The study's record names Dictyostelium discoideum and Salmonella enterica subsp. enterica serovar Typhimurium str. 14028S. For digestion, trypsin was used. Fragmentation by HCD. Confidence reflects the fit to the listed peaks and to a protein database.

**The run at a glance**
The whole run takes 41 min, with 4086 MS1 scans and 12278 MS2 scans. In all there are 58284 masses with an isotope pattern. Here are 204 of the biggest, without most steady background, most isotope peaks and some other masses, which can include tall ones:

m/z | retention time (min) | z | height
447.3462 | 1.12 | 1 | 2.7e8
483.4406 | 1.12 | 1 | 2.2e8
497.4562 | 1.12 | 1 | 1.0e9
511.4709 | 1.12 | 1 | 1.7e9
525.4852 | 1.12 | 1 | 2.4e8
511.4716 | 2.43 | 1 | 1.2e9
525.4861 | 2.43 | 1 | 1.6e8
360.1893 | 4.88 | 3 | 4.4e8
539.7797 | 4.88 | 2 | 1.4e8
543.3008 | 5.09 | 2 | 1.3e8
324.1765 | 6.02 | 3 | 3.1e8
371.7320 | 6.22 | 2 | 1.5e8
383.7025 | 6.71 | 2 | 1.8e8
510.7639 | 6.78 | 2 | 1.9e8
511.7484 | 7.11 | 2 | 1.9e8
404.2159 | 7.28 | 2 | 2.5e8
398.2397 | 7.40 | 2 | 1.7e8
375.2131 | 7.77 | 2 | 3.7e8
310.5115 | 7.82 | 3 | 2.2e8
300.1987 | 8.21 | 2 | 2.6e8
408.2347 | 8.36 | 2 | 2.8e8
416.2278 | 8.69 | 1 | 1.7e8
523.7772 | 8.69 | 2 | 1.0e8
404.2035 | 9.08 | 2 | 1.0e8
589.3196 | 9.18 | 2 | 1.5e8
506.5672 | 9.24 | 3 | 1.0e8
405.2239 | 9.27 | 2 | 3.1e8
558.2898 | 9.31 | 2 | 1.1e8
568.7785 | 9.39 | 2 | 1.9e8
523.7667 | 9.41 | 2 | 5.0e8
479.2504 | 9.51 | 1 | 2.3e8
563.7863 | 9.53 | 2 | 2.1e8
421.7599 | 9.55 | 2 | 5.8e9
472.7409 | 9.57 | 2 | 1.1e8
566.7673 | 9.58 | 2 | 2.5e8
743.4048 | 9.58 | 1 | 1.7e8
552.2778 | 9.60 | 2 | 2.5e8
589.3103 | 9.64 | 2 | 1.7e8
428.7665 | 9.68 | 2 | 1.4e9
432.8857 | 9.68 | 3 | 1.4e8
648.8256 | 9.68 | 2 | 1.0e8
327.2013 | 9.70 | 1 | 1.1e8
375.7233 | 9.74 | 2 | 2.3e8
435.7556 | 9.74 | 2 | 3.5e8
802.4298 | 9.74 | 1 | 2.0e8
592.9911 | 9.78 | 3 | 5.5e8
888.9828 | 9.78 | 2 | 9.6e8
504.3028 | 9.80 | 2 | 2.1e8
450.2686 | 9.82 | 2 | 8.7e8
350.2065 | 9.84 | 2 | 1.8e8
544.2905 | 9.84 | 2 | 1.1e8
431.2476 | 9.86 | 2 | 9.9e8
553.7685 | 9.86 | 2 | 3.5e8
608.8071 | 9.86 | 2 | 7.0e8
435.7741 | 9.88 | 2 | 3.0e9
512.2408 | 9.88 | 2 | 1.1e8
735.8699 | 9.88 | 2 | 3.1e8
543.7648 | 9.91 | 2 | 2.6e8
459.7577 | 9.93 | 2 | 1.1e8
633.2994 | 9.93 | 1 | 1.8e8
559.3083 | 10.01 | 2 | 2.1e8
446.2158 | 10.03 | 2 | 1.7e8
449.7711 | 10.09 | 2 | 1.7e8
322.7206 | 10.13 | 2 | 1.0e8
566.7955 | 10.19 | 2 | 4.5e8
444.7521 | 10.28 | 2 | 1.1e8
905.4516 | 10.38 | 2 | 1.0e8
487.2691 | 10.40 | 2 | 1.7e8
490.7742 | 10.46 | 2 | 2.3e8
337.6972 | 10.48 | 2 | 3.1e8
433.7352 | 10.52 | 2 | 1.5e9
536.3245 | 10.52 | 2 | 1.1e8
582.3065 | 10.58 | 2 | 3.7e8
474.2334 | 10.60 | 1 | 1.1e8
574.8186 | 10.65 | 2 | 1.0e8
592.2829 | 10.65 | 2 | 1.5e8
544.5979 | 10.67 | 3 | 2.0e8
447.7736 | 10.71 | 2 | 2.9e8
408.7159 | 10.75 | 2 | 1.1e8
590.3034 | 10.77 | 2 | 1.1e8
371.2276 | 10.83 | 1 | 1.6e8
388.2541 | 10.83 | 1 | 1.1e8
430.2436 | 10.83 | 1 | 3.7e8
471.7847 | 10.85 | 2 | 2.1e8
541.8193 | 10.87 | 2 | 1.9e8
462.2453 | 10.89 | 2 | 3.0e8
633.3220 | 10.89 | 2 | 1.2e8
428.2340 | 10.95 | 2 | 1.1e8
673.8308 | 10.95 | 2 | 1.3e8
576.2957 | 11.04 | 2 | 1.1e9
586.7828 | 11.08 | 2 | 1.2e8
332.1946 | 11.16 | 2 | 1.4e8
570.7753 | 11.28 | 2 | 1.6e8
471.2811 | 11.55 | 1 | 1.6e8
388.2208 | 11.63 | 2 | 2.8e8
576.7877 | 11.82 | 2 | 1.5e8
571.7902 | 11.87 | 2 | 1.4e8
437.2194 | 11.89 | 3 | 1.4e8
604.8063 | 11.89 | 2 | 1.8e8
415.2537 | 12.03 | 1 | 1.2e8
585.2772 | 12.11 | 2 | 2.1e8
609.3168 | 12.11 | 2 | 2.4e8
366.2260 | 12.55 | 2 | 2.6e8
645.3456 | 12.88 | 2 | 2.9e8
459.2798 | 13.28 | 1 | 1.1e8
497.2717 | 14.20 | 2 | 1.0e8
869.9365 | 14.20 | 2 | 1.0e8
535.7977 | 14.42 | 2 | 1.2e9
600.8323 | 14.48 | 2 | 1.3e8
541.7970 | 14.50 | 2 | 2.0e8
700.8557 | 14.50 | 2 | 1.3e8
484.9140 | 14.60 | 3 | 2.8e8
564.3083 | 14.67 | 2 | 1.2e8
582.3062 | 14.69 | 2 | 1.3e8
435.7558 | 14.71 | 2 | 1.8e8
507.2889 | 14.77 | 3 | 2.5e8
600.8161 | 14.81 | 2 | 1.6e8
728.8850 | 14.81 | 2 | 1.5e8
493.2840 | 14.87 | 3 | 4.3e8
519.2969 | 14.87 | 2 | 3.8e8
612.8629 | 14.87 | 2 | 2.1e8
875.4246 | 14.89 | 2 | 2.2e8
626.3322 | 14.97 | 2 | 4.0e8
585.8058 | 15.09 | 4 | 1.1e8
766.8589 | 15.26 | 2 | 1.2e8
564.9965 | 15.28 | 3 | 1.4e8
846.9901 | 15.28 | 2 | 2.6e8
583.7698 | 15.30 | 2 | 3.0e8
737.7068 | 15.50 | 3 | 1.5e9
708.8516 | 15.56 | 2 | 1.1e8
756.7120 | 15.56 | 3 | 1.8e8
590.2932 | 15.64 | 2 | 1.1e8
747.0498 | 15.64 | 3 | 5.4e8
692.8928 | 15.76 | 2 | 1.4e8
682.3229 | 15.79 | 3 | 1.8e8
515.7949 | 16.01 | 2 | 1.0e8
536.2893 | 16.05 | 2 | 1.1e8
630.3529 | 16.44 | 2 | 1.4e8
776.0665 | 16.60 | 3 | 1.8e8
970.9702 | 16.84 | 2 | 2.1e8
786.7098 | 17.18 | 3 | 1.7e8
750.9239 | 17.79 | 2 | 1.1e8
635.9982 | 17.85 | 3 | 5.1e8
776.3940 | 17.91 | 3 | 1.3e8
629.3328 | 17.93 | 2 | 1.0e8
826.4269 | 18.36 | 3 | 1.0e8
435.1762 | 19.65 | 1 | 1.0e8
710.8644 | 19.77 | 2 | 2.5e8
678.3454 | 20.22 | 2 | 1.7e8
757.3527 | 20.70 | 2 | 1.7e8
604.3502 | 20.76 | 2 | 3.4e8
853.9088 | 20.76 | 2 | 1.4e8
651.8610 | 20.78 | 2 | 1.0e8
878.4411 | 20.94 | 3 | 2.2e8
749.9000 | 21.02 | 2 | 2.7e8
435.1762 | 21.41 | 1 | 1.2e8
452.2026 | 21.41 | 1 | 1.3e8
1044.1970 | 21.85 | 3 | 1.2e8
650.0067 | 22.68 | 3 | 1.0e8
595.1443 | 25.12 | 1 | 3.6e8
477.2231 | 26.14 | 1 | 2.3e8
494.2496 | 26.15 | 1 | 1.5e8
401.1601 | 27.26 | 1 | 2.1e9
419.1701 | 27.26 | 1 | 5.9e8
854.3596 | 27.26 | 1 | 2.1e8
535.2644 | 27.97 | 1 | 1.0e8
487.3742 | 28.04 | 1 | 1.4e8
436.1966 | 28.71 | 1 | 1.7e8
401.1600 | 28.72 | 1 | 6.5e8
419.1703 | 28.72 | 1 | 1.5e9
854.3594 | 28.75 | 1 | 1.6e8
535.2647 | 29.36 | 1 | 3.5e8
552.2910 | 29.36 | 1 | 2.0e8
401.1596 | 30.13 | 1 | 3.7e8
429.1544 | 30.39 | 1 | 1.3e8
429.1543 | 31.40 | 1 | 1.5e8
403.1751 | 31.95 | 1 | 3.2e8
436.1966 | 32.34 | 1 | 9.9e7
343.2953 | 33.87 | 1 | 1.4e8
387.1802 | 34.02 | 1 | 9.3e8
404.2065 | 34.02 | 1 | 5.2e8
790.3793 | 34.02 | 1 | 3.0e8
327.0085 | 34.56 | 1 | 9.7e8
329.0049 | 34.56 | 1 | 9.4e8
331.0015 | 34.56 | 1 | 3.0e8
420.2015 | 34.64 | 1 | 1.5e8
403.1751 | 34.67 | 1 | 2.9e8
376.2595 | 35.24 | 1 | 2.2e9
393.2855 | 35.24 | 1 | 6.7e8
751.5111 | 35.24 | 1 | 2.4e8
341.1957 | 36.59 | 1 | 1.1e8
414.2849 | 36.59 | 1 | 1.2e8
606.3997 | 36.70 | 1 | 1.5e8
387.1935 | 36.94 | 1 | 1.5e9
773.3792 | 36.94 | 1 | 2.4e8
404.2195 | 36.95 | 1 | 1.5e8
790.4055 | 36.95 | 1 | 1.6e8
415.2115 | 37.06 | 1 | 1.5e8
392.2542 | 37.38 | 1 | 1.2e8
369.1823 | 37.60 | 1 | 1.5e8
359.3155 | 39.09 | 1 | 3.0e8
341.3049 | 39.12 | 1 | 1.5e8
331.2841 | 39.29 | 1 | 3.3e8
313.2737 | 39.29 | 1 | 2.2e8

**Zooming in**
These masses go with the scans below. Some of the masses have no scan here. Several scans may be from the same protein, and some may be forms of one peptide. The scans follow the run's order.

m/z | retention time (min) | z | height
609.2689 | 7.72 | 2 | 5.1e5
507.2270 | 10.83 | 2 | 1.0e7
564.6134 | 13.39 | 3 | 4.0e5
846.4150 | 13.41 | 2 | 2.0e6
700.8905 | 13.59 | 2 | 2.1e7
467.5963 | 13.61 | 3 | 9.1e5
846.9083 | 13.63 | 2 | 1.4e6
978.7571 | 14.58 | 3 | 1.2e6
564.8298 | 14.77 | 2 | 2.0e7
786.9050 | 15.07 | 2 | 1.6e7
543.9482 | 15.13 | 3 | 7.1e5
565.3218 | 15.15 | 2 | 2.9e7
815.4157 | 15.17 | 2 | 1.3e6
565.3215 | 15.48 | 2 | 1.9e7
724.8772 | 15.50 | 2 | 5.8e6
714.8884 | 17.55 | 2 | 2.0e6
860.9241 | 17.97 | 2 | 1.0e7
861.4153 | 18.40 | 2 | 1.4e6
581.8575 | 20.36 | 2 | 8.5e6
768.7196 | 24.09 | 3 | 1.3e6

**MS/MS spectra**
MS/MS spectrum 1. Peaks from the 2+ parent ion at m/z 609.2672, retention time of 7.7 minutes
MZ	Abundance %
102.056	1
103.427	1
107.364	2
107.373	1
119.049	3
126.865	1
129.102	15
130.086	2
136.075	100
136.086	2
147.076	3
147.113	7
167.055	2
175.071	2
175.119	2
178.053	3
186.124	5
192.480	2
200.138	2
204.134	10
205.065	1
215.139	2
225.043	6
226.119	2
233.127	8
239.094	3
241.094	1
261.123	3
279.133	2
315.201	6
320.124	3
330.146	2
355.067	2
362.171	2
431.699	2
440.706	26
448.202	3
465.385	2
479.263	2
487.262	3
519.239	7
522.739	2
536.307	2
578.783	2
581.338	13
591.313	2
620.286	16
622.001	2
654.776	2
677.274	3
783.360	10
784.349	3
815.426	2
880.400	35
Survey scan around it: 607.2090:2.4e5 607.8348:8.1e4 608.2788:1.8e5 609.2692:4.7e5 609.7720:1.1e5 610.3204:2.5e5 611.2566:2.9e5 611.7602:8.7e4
Likeliest peptide: SSYPYTAEDGK
Match confidence: very high, 99%
From: Cysteine proteinase 4 (cprD, P54639) (or a close relative)
Fragment annotation: 147.113: y1; 204.134: y2; 448.202: y4; 519.239: y5; 620.286: y6; 783.360: y7; 880.400: y8; 440.706: y8^2; 175.071: b2; 129.102: y1-18; 130.086: y1-17; 186.124: y2-18; 431.699: y8-18^2; 320.124: b3-18; 147.076: a2; 233.127: internal-YP-28; 261.123: internal-YP; 362.171: internal-PYT; 677.274: internal-PYTAED; 102.056: imm(E); 136.075: imm(Y)

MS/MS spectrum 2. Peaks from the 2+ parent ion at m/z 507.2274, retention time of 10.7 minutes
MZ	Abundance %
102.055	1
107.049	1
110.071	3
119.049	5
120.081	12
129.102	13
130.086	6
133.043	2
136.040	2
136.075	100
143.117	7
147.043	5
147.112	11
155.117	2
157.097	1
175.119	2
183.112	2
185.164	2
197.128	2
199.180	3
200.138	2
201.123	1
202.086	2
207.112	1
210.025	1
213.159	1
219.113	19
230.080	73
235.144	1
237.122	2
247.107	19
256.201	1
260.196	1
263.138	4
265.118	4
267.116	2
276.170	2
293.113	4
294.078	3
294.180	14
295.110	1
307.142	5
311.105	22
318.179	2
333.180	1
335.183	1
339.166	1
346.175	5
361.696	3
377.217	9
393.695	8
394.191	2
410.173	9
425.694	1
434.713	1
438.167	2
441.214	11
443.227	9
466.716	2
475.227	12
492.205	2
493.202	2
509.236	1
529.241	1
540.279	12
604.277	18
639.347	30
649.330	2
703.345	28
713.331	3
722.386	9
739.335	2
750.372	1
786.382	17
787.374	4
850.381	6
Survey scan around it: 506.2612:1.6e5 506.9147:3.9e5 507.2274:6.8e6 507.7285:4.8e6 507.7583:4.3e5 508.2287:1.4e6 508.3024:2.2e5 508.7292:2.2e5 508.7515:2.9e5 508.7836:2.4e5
Likeliest peptide: YM(+15.99)VYM(+15.99)FK
Match confidence: very high, 99%
From: Glyceraldehyde-3-phosphate dehydrogenase (gpdA, Q94469)
Fragment annotation: 147.112: y1; 294.180: y2; 441.214: y3; 604.277: y4; 703.345: y5; 850.381: y6; 425.694: y6^2; 311.105: b2; 410.173: b3; 129.102: y1-18; 130.086: y1-17; 276.170: y2-18; 377.217: y3-64; 540.279: y4-64; 639.347: y5-64; 786.382: y6-64; 393.695: y6-64^2; 247.107: b2-64; 346.175: b3-64; 509.236: b4-64; 475.227: prec-64^2; 235.144: internal-VY-28; 263.138: internal-VY; 267.116: internal-M(+15.99)F-28; 295.110: internal-M(+15.99)F; 120.081: imm(F); 136.075: imm(Y)

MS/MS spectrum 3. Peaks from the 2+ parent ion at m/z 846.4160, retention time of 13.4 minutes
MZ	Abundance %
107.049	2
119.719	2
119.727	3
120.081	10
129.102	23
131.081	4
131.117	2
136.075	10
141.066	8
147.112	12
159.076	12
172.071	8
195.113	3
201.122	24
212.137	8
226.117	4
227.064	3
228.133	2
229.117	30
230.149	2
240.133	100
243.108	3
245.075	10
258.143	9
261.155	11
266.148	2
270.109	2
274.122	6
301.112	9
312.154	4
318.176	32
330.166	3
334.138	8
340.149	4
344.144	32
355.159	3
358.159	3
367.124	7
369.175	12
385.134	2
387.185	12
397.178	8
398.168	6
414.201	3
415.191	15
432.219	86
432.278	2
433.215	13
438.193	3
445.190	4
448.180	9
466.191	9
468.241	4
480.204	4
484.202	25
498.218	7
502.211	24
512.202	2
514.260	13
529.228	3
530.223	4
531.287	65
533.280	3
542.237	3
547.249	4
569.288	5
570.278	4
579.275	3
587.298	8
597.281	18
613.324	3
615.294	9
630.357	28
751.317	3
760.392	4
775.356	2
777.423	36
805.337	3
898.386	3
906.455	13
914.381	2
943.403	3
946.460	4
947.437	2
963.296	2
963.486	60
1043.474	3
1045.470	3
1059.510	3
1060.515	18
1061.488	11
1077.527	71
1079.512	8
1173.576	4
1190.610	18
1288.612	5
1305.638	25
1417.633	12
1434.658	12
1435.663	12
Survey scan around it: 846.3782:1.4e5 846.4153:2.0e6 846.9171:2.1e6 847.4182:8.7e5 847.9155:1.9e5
Likeliest peptide: GTVEDINGEFVVNGNK
Match confidence: very high, 99%
From: Glyceraldehyde-3-phosphate dehydrogenase (gpdA, Q94469)
Fragment annotation: 147.112: y1; 261.155: y2; 318.176: y3; 432.219: y4; 531.287: y5; 630.357: y6; 777.423: y7; 906.455: y8; 963.486: y9; 1077.527: y10; 1190.610: y11; 1305.638: y12; 159.076: b2; 258.143: b3; 387.185: b4; 502.211: b5; 615.294: b6; 129.102: y1-18; 415.191: y4-17; 514.260: y5-17; 613.324: y6-17; 760.392: y7-17; 946.460: y9-17; 1059.510: y10-18; 1173.576: y11-17; 587.298: y11-17^2; 1288.612: y12-17; 141.066: b2-18; 240.133: b3-18; 369.175: b4-18; 484.202: b5-18; 597.281: b6-18; 131.081: a2; 230.149: a3; 172.071: internal-NG; 201.122: internal-TV; 227.064: internal-ED-18; 228.133: internal-IN; 229.117: internal-VE; 245.075: internal-ED; 301.112: internal-NGE; 312.154: internal-TVE-18; 330.166: internal-TVE; 334.138: internal-GEF; 340.149: internal-EDI-18; 344.144: internal-VED; 358.159: internal-EDI; 445.190: internal-TVED; 448.180: internal-NGEF; 120.081: imm(F)

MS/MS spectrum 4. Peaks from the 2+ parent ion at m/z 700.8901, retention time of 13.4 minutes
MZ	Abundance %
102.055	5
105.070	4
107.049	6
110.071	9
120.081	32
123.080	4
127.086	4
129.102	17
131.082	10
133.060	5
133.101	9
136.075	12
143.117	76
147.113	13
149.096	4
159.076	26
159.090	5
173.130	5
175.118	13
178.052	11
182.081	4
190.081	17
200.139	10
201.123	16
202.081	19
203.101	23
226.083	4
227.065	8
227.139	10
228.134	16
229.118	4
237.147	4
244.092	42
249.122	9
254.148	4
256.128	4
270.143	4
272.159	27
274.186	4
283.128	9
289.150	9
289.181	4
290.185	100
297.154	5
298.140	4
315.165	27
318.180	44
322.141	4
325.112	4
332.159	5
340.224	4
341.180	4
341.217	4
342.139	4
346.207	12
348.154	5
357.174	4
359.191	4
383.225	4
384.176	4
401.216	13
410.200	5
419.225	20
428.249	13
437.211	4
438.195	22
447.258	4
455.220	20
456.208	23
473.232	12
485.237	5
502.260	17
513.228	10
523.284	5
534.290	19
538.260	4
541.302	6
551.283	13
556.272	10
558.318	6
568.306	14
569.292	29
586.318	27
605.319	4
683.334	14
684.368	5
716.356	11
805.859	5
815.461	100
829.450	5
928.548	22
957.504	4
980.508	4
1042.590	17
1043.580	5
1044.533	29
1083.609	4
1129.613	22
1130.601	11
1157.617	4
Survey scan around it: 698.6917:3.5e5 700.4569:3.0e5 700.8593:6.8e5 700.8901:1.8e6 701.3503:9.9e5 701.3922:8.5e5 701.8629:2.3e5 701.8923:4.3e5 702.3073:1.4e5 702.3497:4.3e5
Likeliest peptide: SALSNIIPASTGAAK
Match confidence: very high, 99%
From: Glyceraldehyde-3-phosphate dehydrogenase (gpdA, Q94469)
Fragment annotation: 147.113: y1; 346.207: y4; 447.258: y5; 534.290: y6; 605.319: y7; 815.461: y9; 928.548: y10; 1042.590: y11; 1129.613: y12; 159.076: b2; 272.159: b3; 359.191: b4; 473.232: b5; 586.318: b6; 129.102: y1-18; 200.139: y2-18; 201.123: y2-17; 684.368: y8-18; 254.148: b3-18; 341.180: b4-18; 455.220: b5-18; 456.208: b5-17; 568.306: b6-18; 569.292: b6-17; 131.082: a2; 256.128: internal-PAS; 297.154: internal-LSN-18; 315.165: internal-LSN; 341.217: internal-NII; 357.174: internal-PAST; 428.249: internal-LSNI; 485.237: internal-PASTGA

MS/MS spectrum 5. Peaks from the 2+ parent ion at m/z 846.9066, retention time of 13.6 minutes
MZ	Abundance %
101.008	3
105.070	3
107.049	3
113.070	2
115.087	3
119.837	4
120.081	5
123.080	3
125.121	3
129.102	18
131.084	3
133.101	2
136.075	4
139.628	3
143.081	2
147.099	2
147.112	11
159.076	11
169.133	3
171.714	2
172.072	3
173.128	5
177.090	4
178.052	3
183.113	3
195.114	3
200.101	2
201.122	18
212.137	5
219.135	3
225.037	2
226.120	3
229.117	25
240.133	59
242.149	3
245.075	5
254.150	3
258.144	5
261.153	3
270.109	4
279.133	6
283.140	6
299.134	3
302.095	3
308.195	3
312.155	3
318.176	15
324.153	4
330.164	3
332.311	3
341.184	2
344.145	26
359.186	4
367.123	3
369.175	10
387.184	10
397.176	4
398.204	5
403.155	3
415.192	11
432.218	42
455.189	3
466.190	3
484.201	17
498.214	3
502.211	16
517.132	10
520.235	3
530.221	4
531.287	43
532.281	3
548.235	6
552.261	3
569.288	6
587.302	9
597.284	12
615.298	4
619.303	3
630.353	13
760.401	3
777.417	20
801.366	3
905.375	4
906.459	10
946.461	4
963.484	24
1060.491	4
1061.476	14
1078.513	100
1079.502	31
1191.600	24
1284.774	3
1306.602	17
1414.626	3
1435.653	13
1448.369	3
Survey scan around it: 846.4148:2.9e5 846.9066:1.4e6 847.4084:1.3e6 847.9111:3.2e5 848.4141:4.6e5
Relative to scan 3, this peptide measures about 0.98 Da heavier. Recurring here: that scan's y2, y3, y4, y5, y6, y7, y8 and y9. Moved by the same mass: scan 3's y10 to 1078.513, y11 to 1191.600, y12 to 1306.602.
Likeliest peptide: GTVEDIN(+0.98)GEFVVNGNK
Match confidence: very high, 99%
From: Glyceraldehyde-3-phosphate dehydrogenase (gpdA, Q94469)
Fragment annotation: 147.112: y1; 261.153: y2; 318.176: y3; 432.218: y4; 531.287: y5; 630.353: y6; 777.417: y7; 906.459: y8; 963.484: y9; 1078.513: y10; 1191.600: y11; 1306.602: y12; 1435.653: y13; 159.076: b2; 258.144: b3; 387.184: b4; 502.211: b5; 615.298: b6; 129.102: y1-18; 415.192: y4-17; 760.401: y7-17; 946.461: y9-17; 1060.491: y10-18; 1061.476: y10-17; 587.302: y11-18^2; 240.133: b3-18; 369.175: b4-18; 484.201: b5-18; 597.284: b6-18; 1414.626: b14-18; 172.072: internal-NG; 173.128: internal-TV-28; 183.113: internal-TV-18; 201.122: internal-TV; 229.117: internal-VE; 245.075: internal-ED; 302.095: internal-N(+0.98)GE; 312.155: internal-TVE-18; 330.164: internal-TVE; 344.145: internal-VED; 120.081: imm(F)

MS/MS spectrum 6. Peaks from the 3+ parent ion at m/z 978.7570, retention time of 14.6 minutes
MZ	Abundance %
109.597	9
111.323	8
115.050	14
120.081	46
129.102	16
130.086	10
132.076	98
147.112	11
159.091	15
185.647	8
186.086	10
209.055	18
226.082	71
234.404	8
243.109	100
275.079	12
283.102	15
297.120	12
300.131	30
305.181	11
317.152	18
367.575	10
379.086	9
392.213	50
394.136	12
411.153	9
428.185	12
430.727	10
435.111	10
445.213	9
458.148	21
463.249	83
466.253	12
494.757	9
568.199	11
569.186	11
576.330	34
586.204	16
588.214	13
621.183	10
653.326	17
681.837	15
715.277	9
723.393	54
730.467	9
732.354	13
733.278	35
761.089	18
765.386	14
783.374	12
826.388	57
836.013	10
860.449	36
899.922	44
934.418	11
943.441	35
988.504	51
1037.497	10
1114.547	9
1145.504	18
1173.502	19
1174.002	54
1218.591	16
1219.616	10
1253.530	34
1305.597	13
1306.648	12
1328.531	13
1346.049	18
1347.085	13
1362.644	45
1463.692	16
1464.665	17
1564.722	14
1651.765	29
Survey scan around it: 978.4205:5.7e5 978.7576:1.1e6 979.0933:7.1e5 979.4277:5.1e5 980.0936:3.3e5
Likeliest peptide: NQGQC(+57.02)GGC(+57.02)WSFSTTGSTEGAHFIASGTK via the M+1 peak
Match confidence: very high, 99%
From: Cysteine proteinase 4 (cprD, P54639)
Fragment annotation: 147.112: y1; 305.181: y3; 392.213: y4; 463.249: y5; 576.330: y6; 723.393: y7; 860.449: y8; 430.727: y8^2; 466.253: y9^2; 988.504: y10; 494.757: y10^2; 1218.591: y12; 653.326: y13^2; 1362.644: y14; 681.837: y14^2; 1463.692: y15; 732.354: y15^2; 1564.722: y16; 1651.765: y17; 826.388: y17^2; 899.922: y18^2; 943.441: y19^2; 1173.502: y23^2; 1253.530: y24^2; 1346.049: y26^2; 243.109: b2; 300.131: b3; 428.185: b4; 588.214: b5; 129.102: y1-18; 130.086: y1-17; 934.418: y19-18^2; 226.082: b2-17; 283.102: b3-17; 411.153: b4-17; 115.050: internal-GG; 186.086: internal-QG; 275.079: internal-C(+57.02)GG; 435.111: internal-C(+57.02)GGC(+57.02); 120.081: imm(F); 159.091: imm(W); 1174.002: y23^2 M+1

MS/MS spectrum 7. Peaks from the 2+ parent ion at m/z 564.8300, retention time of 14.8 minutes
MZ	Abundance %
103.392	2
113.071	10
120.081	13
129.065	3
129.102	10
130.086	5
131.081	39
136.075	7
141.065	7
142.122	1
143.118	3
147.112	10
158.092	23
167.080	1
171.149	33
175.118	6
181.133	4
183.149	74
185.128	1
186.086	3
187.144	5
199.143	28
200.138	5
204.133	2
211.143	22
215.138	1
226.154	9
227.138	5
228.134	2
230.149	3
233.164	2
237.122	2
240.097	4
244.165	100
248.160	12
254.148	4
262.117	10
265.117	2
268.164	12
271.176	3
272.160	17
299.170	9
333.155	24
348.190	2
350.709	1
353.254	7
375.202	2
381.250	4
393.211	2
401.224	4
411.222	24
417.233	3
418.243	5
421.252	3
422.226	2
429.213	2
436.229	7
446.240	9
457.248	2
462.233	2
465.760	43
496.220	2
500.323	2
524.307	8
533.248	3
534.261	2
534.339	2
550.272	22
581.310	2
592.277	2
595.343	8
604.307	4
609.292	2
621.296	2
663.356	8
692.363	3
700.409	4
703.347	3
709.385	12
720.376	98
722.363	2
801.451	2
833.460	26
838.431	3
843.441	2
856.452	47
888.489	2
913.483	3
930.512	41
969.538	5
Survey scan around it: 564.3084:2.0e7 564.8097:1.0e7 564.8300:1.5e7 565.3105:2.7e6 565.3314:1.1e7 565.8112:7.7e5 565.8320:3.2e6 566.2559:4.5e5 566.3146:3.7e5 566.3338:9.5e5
Likeliest peptide: VVPIGINGFGR
Match confidence: very high, 99%
From: Glyceraldehyde-3-phosphate dehydrogenase (gpdA, Q94469)
Fragment annotation: 175.118: y1; 436.229: y4; 550.272: y5; 663.356: y6; 720.376: y7; 833.460: y8; 417.233: y8^2; 930.512: y9; 465.760: y9^2; 199.143: b2; 158.092: y1-17; 533.248: y5-17; 703.347: y7-17; 913.483: y9-17; 457.248: y9-17^2; 181.133: b2-18; 171.149: a2; 262.117: internal-GFG; 268.164: internal-PIG; 381.250: internal-PIGI; 120.081: imm(F)

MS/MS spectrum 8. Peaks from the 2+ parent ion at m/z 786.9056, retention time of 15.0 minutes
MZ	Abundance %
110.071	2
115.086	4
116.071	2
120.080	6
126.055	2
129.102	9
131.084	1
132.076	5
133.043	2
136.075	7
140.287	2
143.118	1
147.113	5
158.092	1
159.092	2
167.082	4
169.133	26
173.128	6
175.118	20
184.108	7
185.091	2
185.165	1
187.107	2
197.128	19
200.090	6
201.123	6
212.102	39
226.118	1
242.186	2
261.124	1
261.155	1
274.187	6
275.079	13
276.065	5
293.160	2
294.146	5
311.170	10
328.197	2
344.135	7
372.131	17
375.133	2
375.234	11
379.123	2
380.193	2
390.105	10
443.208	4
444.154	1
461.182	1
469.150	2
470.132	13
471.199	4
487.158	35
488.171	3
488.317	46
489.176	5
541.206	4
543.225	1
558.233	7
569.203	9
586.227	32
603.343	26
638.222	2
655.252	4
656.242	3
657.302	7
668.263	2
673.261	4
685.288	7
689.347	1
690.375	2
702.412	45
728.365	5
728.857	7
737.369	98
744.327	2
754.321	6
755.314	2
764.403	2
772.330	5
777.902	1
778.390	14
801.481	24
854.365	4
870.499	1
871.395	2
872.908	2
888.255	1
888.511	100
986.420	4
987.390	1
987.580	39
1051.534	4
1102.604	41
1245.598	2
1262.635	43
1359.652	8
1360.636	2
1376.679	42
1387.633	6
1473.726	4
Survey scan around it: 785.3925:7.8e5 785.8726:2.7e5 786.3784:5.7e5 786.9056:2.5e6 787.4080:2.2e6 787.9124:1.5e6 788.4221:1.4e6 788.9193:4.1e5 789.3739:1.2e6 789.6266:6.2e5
Likeliest peptide: VPNC(+57.02)DVSVVDLTVR
Match confidence: very high, 99%
From: Glyceraldehyde-3-phosphate dehydrogenase (gpdA, Q94469)
Fragment annotation: 175.118: y1; 274.187: y2; 375.234: y3; 488.317: y4; 603.343: y5; 702.412: y6; 801.481: y7; 888.511: y8; 987.580: y9; 1102.604: y10; 1262.635: y11; 1376.679: y12; 1473.726: y13; 737.369: y13^2; 197.128: b2; 311.170: b3; 471.199: b4; 586.227: b5; 685.288: b6; 772.330: b7; 871.395: b8; 158.092: y1-17; 870.499: y8-18; 1245.598: y11-17; 1359.652: y12-17; 728.365: y13-18^2; 728.857: y13-17^2; 293.160: b3-18; 294.146: b3-17; 569.203: b5-17; 668.263: b6-17; 754.321: b7-18; 854.365: b8-17; 169.133: a2; 443.208: a4; 558.233: a5; 657.302: a6; 744.327: a7; 777.902: prec-18^2; 778.390: prec-17^2; 173.128: internal-TV-28; 184.108: internal-PN-28; 187.107: internal-VS; 201.123: internal-TV; 212.102: internal-PN; 275.079: internal-NC(+57.02); 276.065: internal-C(+57.02)D; 372.131: internal-PNC(+57.02); 375.133: internal-C(+57.02)DV; 390.105: internal-NC(+57.02)D; 487.158: internal-PNC(+57.02)D; 489.176: internal-NC(+57.02)DV; 673.261: internal-PNC(+57.02)DVS; 133.043: imm(C(cam))

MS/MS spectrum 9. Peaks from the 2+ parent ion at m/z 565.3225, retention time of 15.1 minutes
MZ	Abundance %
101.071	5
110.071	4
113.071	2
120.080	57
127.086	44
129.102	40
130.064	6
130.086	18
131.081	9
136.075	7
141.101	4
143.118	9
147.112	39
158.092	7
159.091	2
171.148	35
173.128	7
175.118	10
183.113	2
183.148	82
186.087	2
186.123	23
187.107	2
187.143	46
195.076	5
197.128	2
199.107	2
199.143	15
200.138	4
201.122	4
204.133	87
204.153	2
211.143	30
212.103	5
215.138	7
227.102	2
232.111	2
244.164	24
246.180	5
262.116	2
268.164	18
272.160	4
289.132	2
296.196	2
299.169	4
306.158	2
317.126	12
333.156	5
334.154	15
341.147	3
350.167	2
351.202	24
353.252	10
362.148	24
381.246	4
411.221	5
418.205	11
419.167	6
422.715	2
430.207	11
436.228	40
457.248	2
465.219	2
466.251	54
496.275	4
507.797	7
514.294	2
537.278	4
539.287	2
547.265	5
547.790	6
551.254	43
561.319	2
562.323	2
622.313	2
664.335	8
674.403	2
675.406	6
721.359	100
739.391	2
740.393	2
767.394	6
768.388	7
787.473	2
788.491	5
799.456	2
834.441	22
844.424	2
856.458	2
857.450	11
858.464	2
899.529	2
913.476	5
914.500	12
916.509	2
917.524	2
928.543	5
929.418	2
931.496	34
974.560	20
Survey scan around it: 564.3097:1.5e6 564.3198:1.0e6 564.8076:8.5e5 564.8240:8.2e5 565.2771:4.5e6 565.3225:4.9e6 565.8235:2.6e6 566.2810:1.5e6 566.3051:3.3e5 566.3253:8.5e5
Compared with scan 7, this peptide measures about 0.98 Da heavier. Shared peaks include scan 7's b2, y1 and y4. Moved by the same mass: scan 7's y5 to 551.254, y6 to 664.335, y7 to 721.359, y8 to 834.441, y9 to 931.496.
Likeliest peptide: VVPIGIN(+0.98)GFGR
Match confidence: very high, 99%
From: Glyceraldehyde-3-phosphate dehydrogenase (gpdA, Q94469)
Fragment annotation: 175.118: y1; 436.228: y4; 551.254: y5; 664.335: y6; 721.359: y7; 834.441: y8; 931.496: y9; 466.251: y9^2; 199.143: b2; 296.196: b3; 158.092: y1-17; 171.148: a2; 262.116: internal-GFG; 268.164: internal-PIG; 381.246: internal-PIGI; 496.275: internal-PIGIN(+0.98); 120.080: imm(F)

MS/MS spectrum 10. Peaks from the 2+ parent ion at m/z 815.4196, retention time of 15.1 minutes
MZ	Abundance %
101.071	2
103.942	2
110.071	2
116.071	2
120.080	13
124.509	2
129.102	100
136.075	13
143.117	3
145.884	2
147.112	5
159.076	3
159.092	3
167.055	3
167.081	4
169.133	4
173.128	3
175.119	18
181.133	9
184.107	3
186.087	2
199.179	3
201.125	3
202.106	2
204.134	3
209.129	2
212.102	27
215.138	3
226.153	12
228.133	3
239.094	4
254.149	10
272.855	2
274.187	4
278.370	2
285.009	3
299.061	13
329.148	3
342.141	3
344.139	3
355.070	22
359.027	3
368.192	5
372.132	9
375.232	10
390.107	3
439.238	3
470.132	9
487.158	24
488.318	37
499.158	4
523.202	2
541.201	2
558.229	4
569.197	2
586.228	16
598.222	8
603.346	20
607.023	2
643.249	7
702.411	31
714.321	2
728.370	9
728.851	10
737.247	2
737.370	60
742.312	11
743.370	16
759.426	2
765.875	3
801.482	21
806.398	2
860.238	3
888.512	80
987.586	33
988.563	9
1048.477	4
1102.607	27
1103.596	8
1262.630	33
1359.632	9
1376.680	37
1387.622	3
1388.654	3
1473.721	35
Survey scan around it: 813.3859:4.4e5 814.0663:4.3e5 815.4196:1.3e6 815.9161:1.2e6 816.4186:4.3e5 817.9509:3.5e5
Against scan 8, this peptide measures about 57.03 Da heavier. Shared peaks include that scan's y7, y8, y9, y10, y11, y12, y13 and y13^2. Shifted by that mass: that scan's b2 to 254.149, b3 to 368.192, b5 to 643.249, b6 to 742.312.
Likeliest peptide: (+57.02)-VPNC(+57.02)DVSVVDLTVR
Match confidence: high, 85%
Runners-up: anything else (very low, 15%)
From: Glyceraldehyde-3-phosphate dehydrogenase (gpdA, Q94469)
Fragment annotation: 175.119: y1; 274.187: y2; 375.232: y3; 488.318: y4; 603.346: y5; 702.411: y6; 801.482: y7; 888.512: y8; 987.586: y9; 1102.607: y10; 1262.630: y11; 1376.680: y12; 1473.721: y13; 737.370: y13^2; 254.149: b2; 368.192: b3; 643.249: b5; 742.312: b6; 728.370: y13-18^2; 728.851: y13-17^2; 129.102: a1; 226.153: a2; 714.321: a6; 173.128: internal-TV-28; 184.107: internal-PN-28; 201.125: internal-TV; 212.102: internal-PN; 215.138: internal-LT; 372.132: internal-PNC(+57.02); 390.107: internal-NC(+57.02)D; 487.158: internal-PNC(+57.02)D; 586.228: internal-PNC(+57.02)DV

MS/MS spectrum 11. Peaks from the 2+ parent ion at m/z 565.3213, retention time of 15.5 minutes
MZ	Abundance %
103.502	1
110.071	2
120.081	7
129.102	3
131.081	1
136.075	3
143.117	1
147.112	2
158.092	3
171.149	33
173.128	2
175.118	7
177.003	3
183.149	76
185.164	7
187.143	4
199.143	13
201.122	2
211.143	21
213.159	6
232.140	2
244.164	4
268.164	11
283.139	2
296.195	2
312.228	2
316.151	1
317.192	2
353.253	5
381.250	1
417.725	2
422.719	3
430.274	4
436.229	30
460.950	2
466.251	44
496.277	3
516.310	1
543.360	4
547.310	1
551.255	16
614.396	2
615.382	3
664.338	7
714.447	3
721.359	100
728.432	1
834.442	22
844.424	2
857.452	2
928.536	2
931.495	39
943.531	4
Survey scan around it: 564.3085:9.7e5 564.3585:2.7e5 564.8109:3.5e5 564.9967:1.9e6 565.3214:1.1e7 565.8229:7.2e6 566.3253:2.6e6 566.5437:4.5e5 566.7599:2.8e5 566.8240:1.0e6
Same precursor as scan 9 and at about the same time. Recurring here: that scan's y1, y4, y5, y6, y7, y8, y9 and y9^2.
Likeliest peptide: VVPIGIN(+0.98)GFGR
Match confidence: very high, 99%
From: Glyceraldehyde-3-phosphate dehydrogenase (gpdA, Q94469)
Fragment annotation: 175.118: y1; 232.140: y2; 436.229: y4; 551.255: y5; 664.338: y6; 721.359: y7; 834.442: y8; 417.725: y8^2; 931.495: y9; 466.251: y9^2; 199.143: b2; 296.195: b3; 158.092: y1-17; 171.149: a2; 183.149: internal-PI-28; 211.143: internal-PI; 268.164: internal-PIG; 381.250: internal-PIGI; 496.277: internal-PIGIN(+0.98); 120.081: imm(F)

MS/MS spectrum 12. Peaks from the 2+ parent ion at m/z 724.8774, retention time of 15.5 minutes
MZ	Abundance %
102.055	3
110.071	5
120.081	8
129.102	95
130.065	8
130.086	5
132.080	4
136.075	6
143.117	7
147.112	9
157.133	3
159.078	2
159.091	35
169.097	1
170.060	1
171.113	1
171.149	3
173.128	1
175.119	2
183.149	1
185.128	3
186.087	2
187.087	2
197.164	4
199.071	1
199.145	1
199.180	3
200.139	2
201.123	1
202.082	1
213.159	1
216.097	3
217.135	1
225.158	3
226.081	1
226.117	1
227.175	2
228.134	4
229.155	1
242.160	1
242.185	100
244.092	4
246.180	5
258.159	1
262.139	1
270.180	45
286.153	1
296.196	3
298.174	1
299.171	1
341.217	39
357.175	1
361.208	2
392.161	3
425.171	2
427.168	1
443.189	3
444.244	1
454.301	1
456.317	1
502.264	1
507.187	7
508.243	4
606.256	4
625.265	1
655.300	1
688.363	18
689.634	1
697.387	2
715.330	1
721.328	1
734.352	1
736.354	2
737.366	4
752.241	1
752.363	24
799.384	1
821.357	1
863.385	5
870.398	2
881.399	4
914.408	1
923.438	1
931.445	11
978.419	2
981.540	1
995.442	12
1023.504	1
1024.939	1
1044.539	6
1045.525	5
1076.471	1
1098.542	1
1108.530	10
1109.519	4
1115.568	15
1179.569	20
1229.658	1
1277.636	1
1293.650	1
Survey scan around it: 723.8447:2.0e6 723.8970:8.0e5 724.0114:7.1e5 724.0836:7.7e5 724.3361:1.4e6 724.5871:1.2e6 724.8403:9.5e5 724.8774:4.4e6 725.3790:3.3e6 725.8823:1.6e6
Likeliest peptide: (+57.02)-VLAINEPFM(+15.99)DVK
Match confidence: moderate, 70%
Runners-up: anything else (very low, 30%)
From: Glyceraldehyde-3-phosphate dehydrogenase (gpdA, Q94469), if the peptide is right
Fragment annotation: 147.112: y1; 246.180: y2; 361.208: y3; 508.243: y4; 752.363: y6; 881.399: y7; 995.442: y8; 1108.530: y9; 1179.569: y10; 270.180: b2; 341.217: b3; 454.301: b4; 697.387: b6; 130.086: y1-17; 229.155: y2-17; 444.244: y4-64; 688.363: y6-64; 734.352: y6-18; 931.445: y8-64; 978.419: y8-17; 1044.539: y9-64; 1115.568: y10-64; 129.102: a1; 242.185: a2; 157.133: internal-LA-28; 185.128: internal-LA; 200.139: internal-IN-28; 216.097: internal-NE-28; 226.081: internal-NE-18; 228.134: internal-IN; 244.092: internal-NE; 299.171: internal-AIN; 357.175: internal-INE; 392.161: internal-PFM(+15.99); 507.187: internal-PFM(+15.99)D; 606.256: internal-PFM(+15.99)DV; 102.055: imm(E); 120.081: imm(F)

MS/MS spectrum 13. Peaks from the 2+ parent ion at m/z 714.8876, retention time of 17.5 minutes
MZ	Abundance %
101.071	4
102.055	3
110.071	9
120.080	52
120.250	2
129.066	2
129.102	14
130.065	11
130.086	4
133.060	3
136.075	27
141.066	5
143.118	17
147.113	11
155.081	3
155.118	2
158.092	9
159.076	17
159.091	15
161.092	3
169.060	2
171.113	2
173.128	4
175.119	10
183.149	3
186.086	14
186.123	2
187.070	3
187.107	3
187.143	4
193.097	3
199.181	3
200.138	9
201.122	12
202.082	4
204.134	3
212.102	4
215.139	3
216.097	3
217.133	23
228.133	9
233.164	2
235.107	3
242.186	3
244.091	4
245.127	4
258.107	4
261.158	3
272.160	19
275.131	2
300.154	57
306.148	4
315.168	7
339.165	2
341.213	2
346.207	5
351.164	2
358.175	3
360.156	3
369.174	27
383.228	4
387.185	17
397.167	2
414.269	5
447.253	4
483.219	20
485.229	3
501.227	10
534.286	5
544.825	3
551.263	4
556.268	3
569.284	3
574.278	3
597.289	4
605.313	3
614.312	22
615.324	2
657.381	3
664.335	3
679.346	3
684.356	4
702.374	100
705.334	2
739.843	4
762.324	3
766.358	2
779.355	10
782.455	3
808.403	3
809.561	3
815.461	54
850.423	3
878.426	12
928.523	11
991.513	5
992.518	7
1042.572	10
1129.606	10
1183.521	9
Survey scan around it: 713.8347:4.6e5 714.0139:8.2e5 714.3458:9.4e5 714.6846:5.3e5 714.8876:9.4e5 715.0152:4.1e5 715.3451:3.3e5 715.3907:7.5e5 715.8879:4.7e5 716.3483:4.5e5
Compared with scan 4, this peptide measures about 28.00 Da heavier. Recurring here: scan 4's y1, y4, y5, y6, y9, y11 and y12. Moved by the same mass: that scan's b2 to 187.070, b3 to 300.154, b4 to 387.185, b5 to 501.227, b6 to 614.312.
Likeliest peptide: (+27.99)-SALSNIIPASTGAAK
Match confidence: high, 85%
Runners-up: anything else (very low, 15%)
From: Glyceraldehyde-3-phosphate dehydrogenase (gpdA, Q94469)
Fragment annotation: 147.113: y1; 346.207: y4; 447.253: y5; 534.286: y6; 702.374: y8; 815.461: y9; 1042.572: y11; 1129.606: y12; 187.070: b2; 300.154: b3; 387.185: b4; 501.227: b5; 614.312: b6; 129.102: y1-18; 130.086: y1-17; 200.138: y2-18; 201.122: y2-17; 684.356: y8-18; 169.060: b2-18; 369.174: b4-18; 483.219: b5-18; 597.289: b6-17; 159.076: a2; 272.160: a3; 101.071: internal-GA-28; 129.066: internal-GA; 202.082: internal-SN; 228.133: internal-NI; 485.229: internal-PASTGA

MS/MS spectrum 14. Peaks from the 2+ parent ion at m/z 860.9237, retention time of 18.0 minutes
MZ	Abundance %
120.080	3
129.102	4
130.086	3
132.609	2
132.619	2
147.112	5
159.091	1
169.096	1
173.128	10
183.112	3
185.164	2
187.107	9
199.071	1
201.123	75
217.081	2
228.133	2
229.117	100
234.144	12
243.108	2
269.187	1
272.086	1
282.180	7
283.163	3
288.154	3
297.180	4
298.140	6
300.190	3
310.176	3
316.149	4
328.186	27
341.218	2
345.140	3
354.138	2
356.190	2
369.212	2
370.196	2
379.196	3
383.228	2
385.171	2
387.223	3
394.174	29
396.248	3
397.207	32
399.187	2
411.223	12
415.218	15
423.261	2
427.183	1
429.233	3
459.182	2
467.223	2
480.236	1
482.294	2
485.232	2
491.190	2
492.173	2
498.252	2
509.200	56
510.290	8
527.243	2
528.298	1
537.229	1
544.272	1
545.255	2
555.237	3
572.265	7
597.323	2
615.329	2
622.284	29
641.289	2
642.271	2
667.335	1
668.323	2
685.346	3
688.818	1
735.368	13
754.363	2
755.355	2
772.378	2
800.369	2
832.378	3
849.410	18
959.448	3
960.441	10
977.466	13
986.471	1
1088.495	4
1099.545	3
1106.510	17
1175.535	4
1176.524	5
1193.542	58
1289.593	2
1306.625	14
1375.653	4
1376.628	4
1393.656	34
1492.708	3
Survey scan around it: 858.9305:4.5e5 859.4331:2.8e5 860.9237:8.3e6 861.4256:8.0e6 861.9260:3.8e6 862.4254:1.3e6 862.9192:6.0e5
Likeliest peptide: DLVSLSEQNLIDC(+57.02)SK
Match confidence: very high, 99%
From: Cysteine proteinase 4 (cprD, P54639)
Fragment annotation: 147.112: y1; 234.144: y2; 394.174: y3; 509.200: y4; 622.284: y5; 735.368: y6; 849.410: y7; 977.466: y8; 1106.510: y9; 1193.542: y10; 1306.625: y11; 1393.656: y12; 229.117: b2; 328.186: b3; 415.218: b4; 528.298: b5; 615.329: b6; 986.471: b9; 129.102: y1-18; 130.086: y1-17; 491.190: y4-18; 492.173: y4-17; 832.378: y7-17; 959.448: y8-18; 960.441: y8-17; 480.236: y8-18^2; 1088.495: y9-18; 1175.535: y10-18; 1176.524: y10-17; 1289.593: y11-17; 1375.653: y12-18; 1376.628: y12-17; 688.818: y12-17^2; 310.176: b3-18; 397.207: b4-18; 510.290: b5-18; 597.323: b6-18; 201.123: a2; 300.190: a3; 387.223: a4; 169.096: internal-VS-18; 187.107: internal-VS; 199.071: internal-SE-18; 217.081: internal-SE; 228.133: internal-NL; 243.108: internal-QN; 288.154: internal-SLS; 341.218: internal-NLI; 345.140: internal-SEQ; 356.190: internal-QNL; 459.182: internal-SEQN; 485.232: internal-EQNL

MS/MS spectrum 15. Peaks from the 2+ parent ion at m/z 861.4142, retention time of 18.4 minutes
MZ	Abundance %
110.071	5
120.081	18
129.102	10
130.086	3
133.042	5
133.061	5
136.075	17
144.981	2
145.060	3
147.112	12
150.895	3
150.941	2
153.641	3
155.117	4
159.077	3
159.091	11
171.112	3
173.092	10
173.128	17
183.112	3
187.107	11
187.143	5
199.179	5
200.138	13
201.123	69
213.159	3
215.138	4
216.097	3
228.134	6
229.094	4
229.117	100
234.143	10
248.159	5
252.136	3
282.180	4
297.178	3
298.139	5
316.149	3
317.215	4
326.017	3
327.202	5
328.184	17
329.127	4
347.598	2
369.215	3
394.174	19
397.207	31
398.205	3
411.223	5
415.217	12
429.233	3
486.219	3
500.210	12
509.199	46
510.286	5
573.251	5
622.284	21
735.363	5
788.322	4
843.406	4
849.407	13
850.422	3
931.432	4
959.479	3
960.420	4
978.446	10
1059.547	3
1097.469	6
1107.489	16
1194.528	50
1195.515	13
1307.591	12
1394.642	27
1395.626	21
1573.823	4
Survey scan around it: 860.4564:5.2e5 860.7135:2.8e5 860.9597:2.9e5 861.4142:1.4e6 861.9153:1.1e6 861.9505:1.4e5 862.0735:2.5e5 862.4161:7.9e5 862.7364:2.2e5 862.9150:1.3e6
Against scan 14, this peptide measures about 0.98 Da heavier. Recurring here: scan 14's b4, y1, y2, y3, y4, y5, y6 and y7. Moved by the same mass: that scan's y8 to 978.446, y9 to 1107.489, y10 to 1194.528, y11 to 1307.591, y12 to 1394.642.
Likeliest peptide: DLVSLSEQ(+0.98)NLIDC(+57.02)SK
Match confidence: very high, 98%
From: Cysteine proteinase 4 (cprD, P54639)
Fragment annotation: 147.112: y1; 234.143: y2; 394.174: y3; 509.199: y4; 622.284: y5; 735.363: y6; 849.407: y7; 978.446: y8; 1107.489: y9; 1194.528: y10; 1307.591: y11; 1394.642: y12; 229.117: b2; 328.184: b3; 415.217: b4; 129.102: y1-18; 130.086: y1-17; 397.207: b4-18; 510.286: b5-18; 201.123: a2; 187.107: internal-VS; 200.138: internal-NL-28; 213.159: internal-LV; 228.134: internal-NL; 486.219: internal-EQ(+0.98)NL; 133.042: imm(C(cam))

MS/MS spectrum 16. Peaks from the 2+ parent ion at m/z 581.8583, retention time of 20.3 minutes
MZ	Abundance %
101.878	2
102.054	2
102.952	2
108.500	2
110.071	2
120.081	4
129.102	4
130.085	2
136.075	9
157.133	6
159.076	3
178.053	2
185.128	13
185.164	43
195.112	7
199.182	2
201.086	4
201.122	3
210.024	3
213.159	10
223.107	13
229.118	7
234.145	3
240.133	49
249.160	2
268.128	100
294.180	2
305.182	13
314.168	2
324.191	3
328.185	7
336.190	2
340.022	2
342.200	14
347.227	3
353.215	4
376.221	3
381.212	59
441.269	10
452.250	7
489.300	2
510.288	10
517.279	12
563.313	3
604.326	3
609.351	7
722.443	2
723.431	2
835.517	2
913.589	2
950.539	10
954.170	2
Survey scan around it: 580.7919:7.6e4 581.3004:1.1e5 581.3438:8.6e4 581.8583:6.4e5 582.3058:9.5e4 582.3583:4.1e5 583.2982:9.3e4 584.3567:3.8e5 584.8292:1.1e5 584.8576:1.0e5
Likeliest peptide: VIDLLVYISK
Match confidence: very high, 99%
From: Glyceraldehyde-3-phosphate dehydrogenase (gpdA, Q94469)
Fragment annotation: 234.145: y2; 347.227: y3; 510.288: y4; 609.351: y5; 305.182: y5^2; 722.443: y6; 835.517: y7; 950.539: y8; 213.159: b2; 328.185: b3; 441.269: b4; 129.102: y1-18; 130.085: y1-17; 353.215: y6-17^2; 185.164: a2; 342.200: internal-IDL; 376.221: internal-LVY; 136.075: imm(Y)

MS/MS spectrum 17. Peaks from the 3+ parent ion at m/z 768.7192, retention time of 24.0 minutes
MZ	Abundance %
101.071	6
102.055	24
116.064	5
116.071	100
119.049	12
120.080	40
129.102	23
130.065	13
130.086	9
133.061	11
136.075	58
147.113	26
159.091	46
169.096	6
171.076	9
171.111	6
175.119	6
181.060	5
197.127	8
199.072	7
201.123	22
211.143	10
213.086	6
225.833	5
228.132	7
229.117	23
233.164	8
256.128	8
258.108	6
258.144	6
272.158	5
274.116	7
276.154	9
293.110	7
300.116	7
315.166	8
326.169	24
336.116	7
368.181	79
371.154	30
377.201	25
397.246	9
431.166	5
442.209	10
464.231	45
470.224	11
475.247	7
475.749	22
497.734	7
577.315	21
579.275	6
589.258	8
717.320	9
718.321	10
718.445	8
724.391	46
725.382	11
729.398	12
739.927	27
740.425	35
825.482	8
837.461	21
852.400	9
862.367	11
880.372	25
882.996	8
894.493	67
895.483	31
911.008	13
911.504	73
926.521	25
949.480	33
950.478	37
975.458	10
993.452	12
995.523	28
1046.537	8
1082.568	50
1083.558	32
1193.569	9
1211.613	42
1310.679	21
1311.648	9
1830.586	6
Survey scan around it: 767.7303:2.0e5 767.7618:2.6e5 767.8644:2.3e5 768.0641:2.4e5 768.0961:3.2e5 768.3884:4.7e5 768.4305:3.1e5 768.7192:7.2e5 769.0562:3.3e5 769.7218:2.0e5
Likeliest peptide: WSSVGAEYIVESTGLFLSTEK via the M+1 peak
Match confidence: very high, 99%
From: Glyceraldehyde-3-phosphate dehydrogenase (gpdA, Q94469)
Fragment annotation: 147.113: y1; 276.154: y2; 377.201: y3; 464.231: y4; 577.315: y5; 724.391: y6; 837.461: y7; 894.493: y8; 995.523: y9; 1082.568: y10; 1211.613: y11; 1310.679: y12; 274.116: b2; 717.320: b7; 880.372: b8; 993.452: b9; 129.102: y1-18; 130.086: y1-17; 258.144: y2-18; 130.065: y2-17^2; 442.209: b4-18; 862.367: b8-18; 975.458: b9-18; 228.132: internal-VGA; 258.108: internal-GAE; 272.158: internal-TGL; 315.166: internal-SVGA; 102.055: imm(E); 120.080: imm(F); 136.075: imm(Y); 159.091: imm(W); 718.321: b7 M+1

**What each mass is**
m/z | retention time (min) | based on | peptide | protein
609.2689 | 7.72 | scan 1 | SSYPYTAEDGK | cprD (or a close relative)
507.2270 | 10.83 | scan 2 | YM(+15.99)VYM(+15.99)FK | gpdA
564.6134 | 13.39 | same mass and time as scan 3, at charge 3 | GTVEDINGEFVVNGNK | gpdA
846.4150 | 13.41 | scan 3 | GTVEDINGEFVVNGNK | gpdA
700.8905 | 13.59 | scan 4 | SALSNIIPASTGAAK | gpdA
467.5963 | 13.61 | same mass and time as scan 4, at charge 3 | SALSNIIPASTGAAK | gpdA
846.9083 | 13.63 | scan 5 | GTVEDIN(+0.98)GEFVVNGNK | gpdA
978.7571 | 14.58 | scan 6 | NQGQC(+57.02)GGC(+57.02)WSFSTTGSTEGAHFIASGTK via the M+1 peak | cprD
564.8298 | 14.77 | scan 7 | VVPIGINGFGR | gpdA
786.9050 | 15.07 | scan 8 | VPNC(+57.02)DVSVVDLTVR | gpdA
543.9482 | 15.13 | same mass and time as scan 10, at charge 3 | (+57.02)-VPNC(+57.02)DVSVVDLTVR | gpdA
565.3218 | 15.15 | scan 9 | VVPIGIN(+0.98)GFGR | gpdA
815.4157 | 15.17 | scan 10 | (+57.02)-VPNC(+57.02)DVSVVDLTVR | gpdA
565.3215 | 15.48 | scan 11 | VVPIGIN(+0.98)GFGR | gpdA
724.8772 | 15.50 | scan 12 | (+57.02)-VLAINEPFM(+15.99)DVK (uncertain) | gpdA, if the peptide is right
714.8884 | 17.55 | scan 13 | (+27.99)-SALSNIIPASTGAAK | gpdA
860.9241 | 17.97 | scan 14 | DLVSLSEQNLIDC(+57.02)SK | cprD
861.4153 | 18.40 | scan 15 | DLVSLSEQ(+0.98)NLIDC(+57.02)SK | cprD
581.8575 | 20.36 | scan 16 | VIDLLVYISK | gpdA
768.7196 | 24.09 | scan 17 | WSSVGAEYIVESTGLFLSTEK via the M+1 peak | gpdA

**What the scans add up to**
- Scans 1, 6, 14 and 15: 3 peptides of Cysteine proteinase 4 (cprD, P54639). These scans cover residues 128-155, 157-171 and 200-210 of its 442 residues. 1 of the peptides could also come from a close relative.
- Scans 2, 3, 4, 5, 7, 8, 9, 10, 11, 13, 16 and 17: 7 peptides of Glyceraldehyde-3-phosphate dehydrogenase (gpdA, Q94469). These scans cover residues 2-12, 41-47, 57-72, 86-106, 200-214, 234-247 and 324-333 of its 335 residues. Scan 12 may belong here too.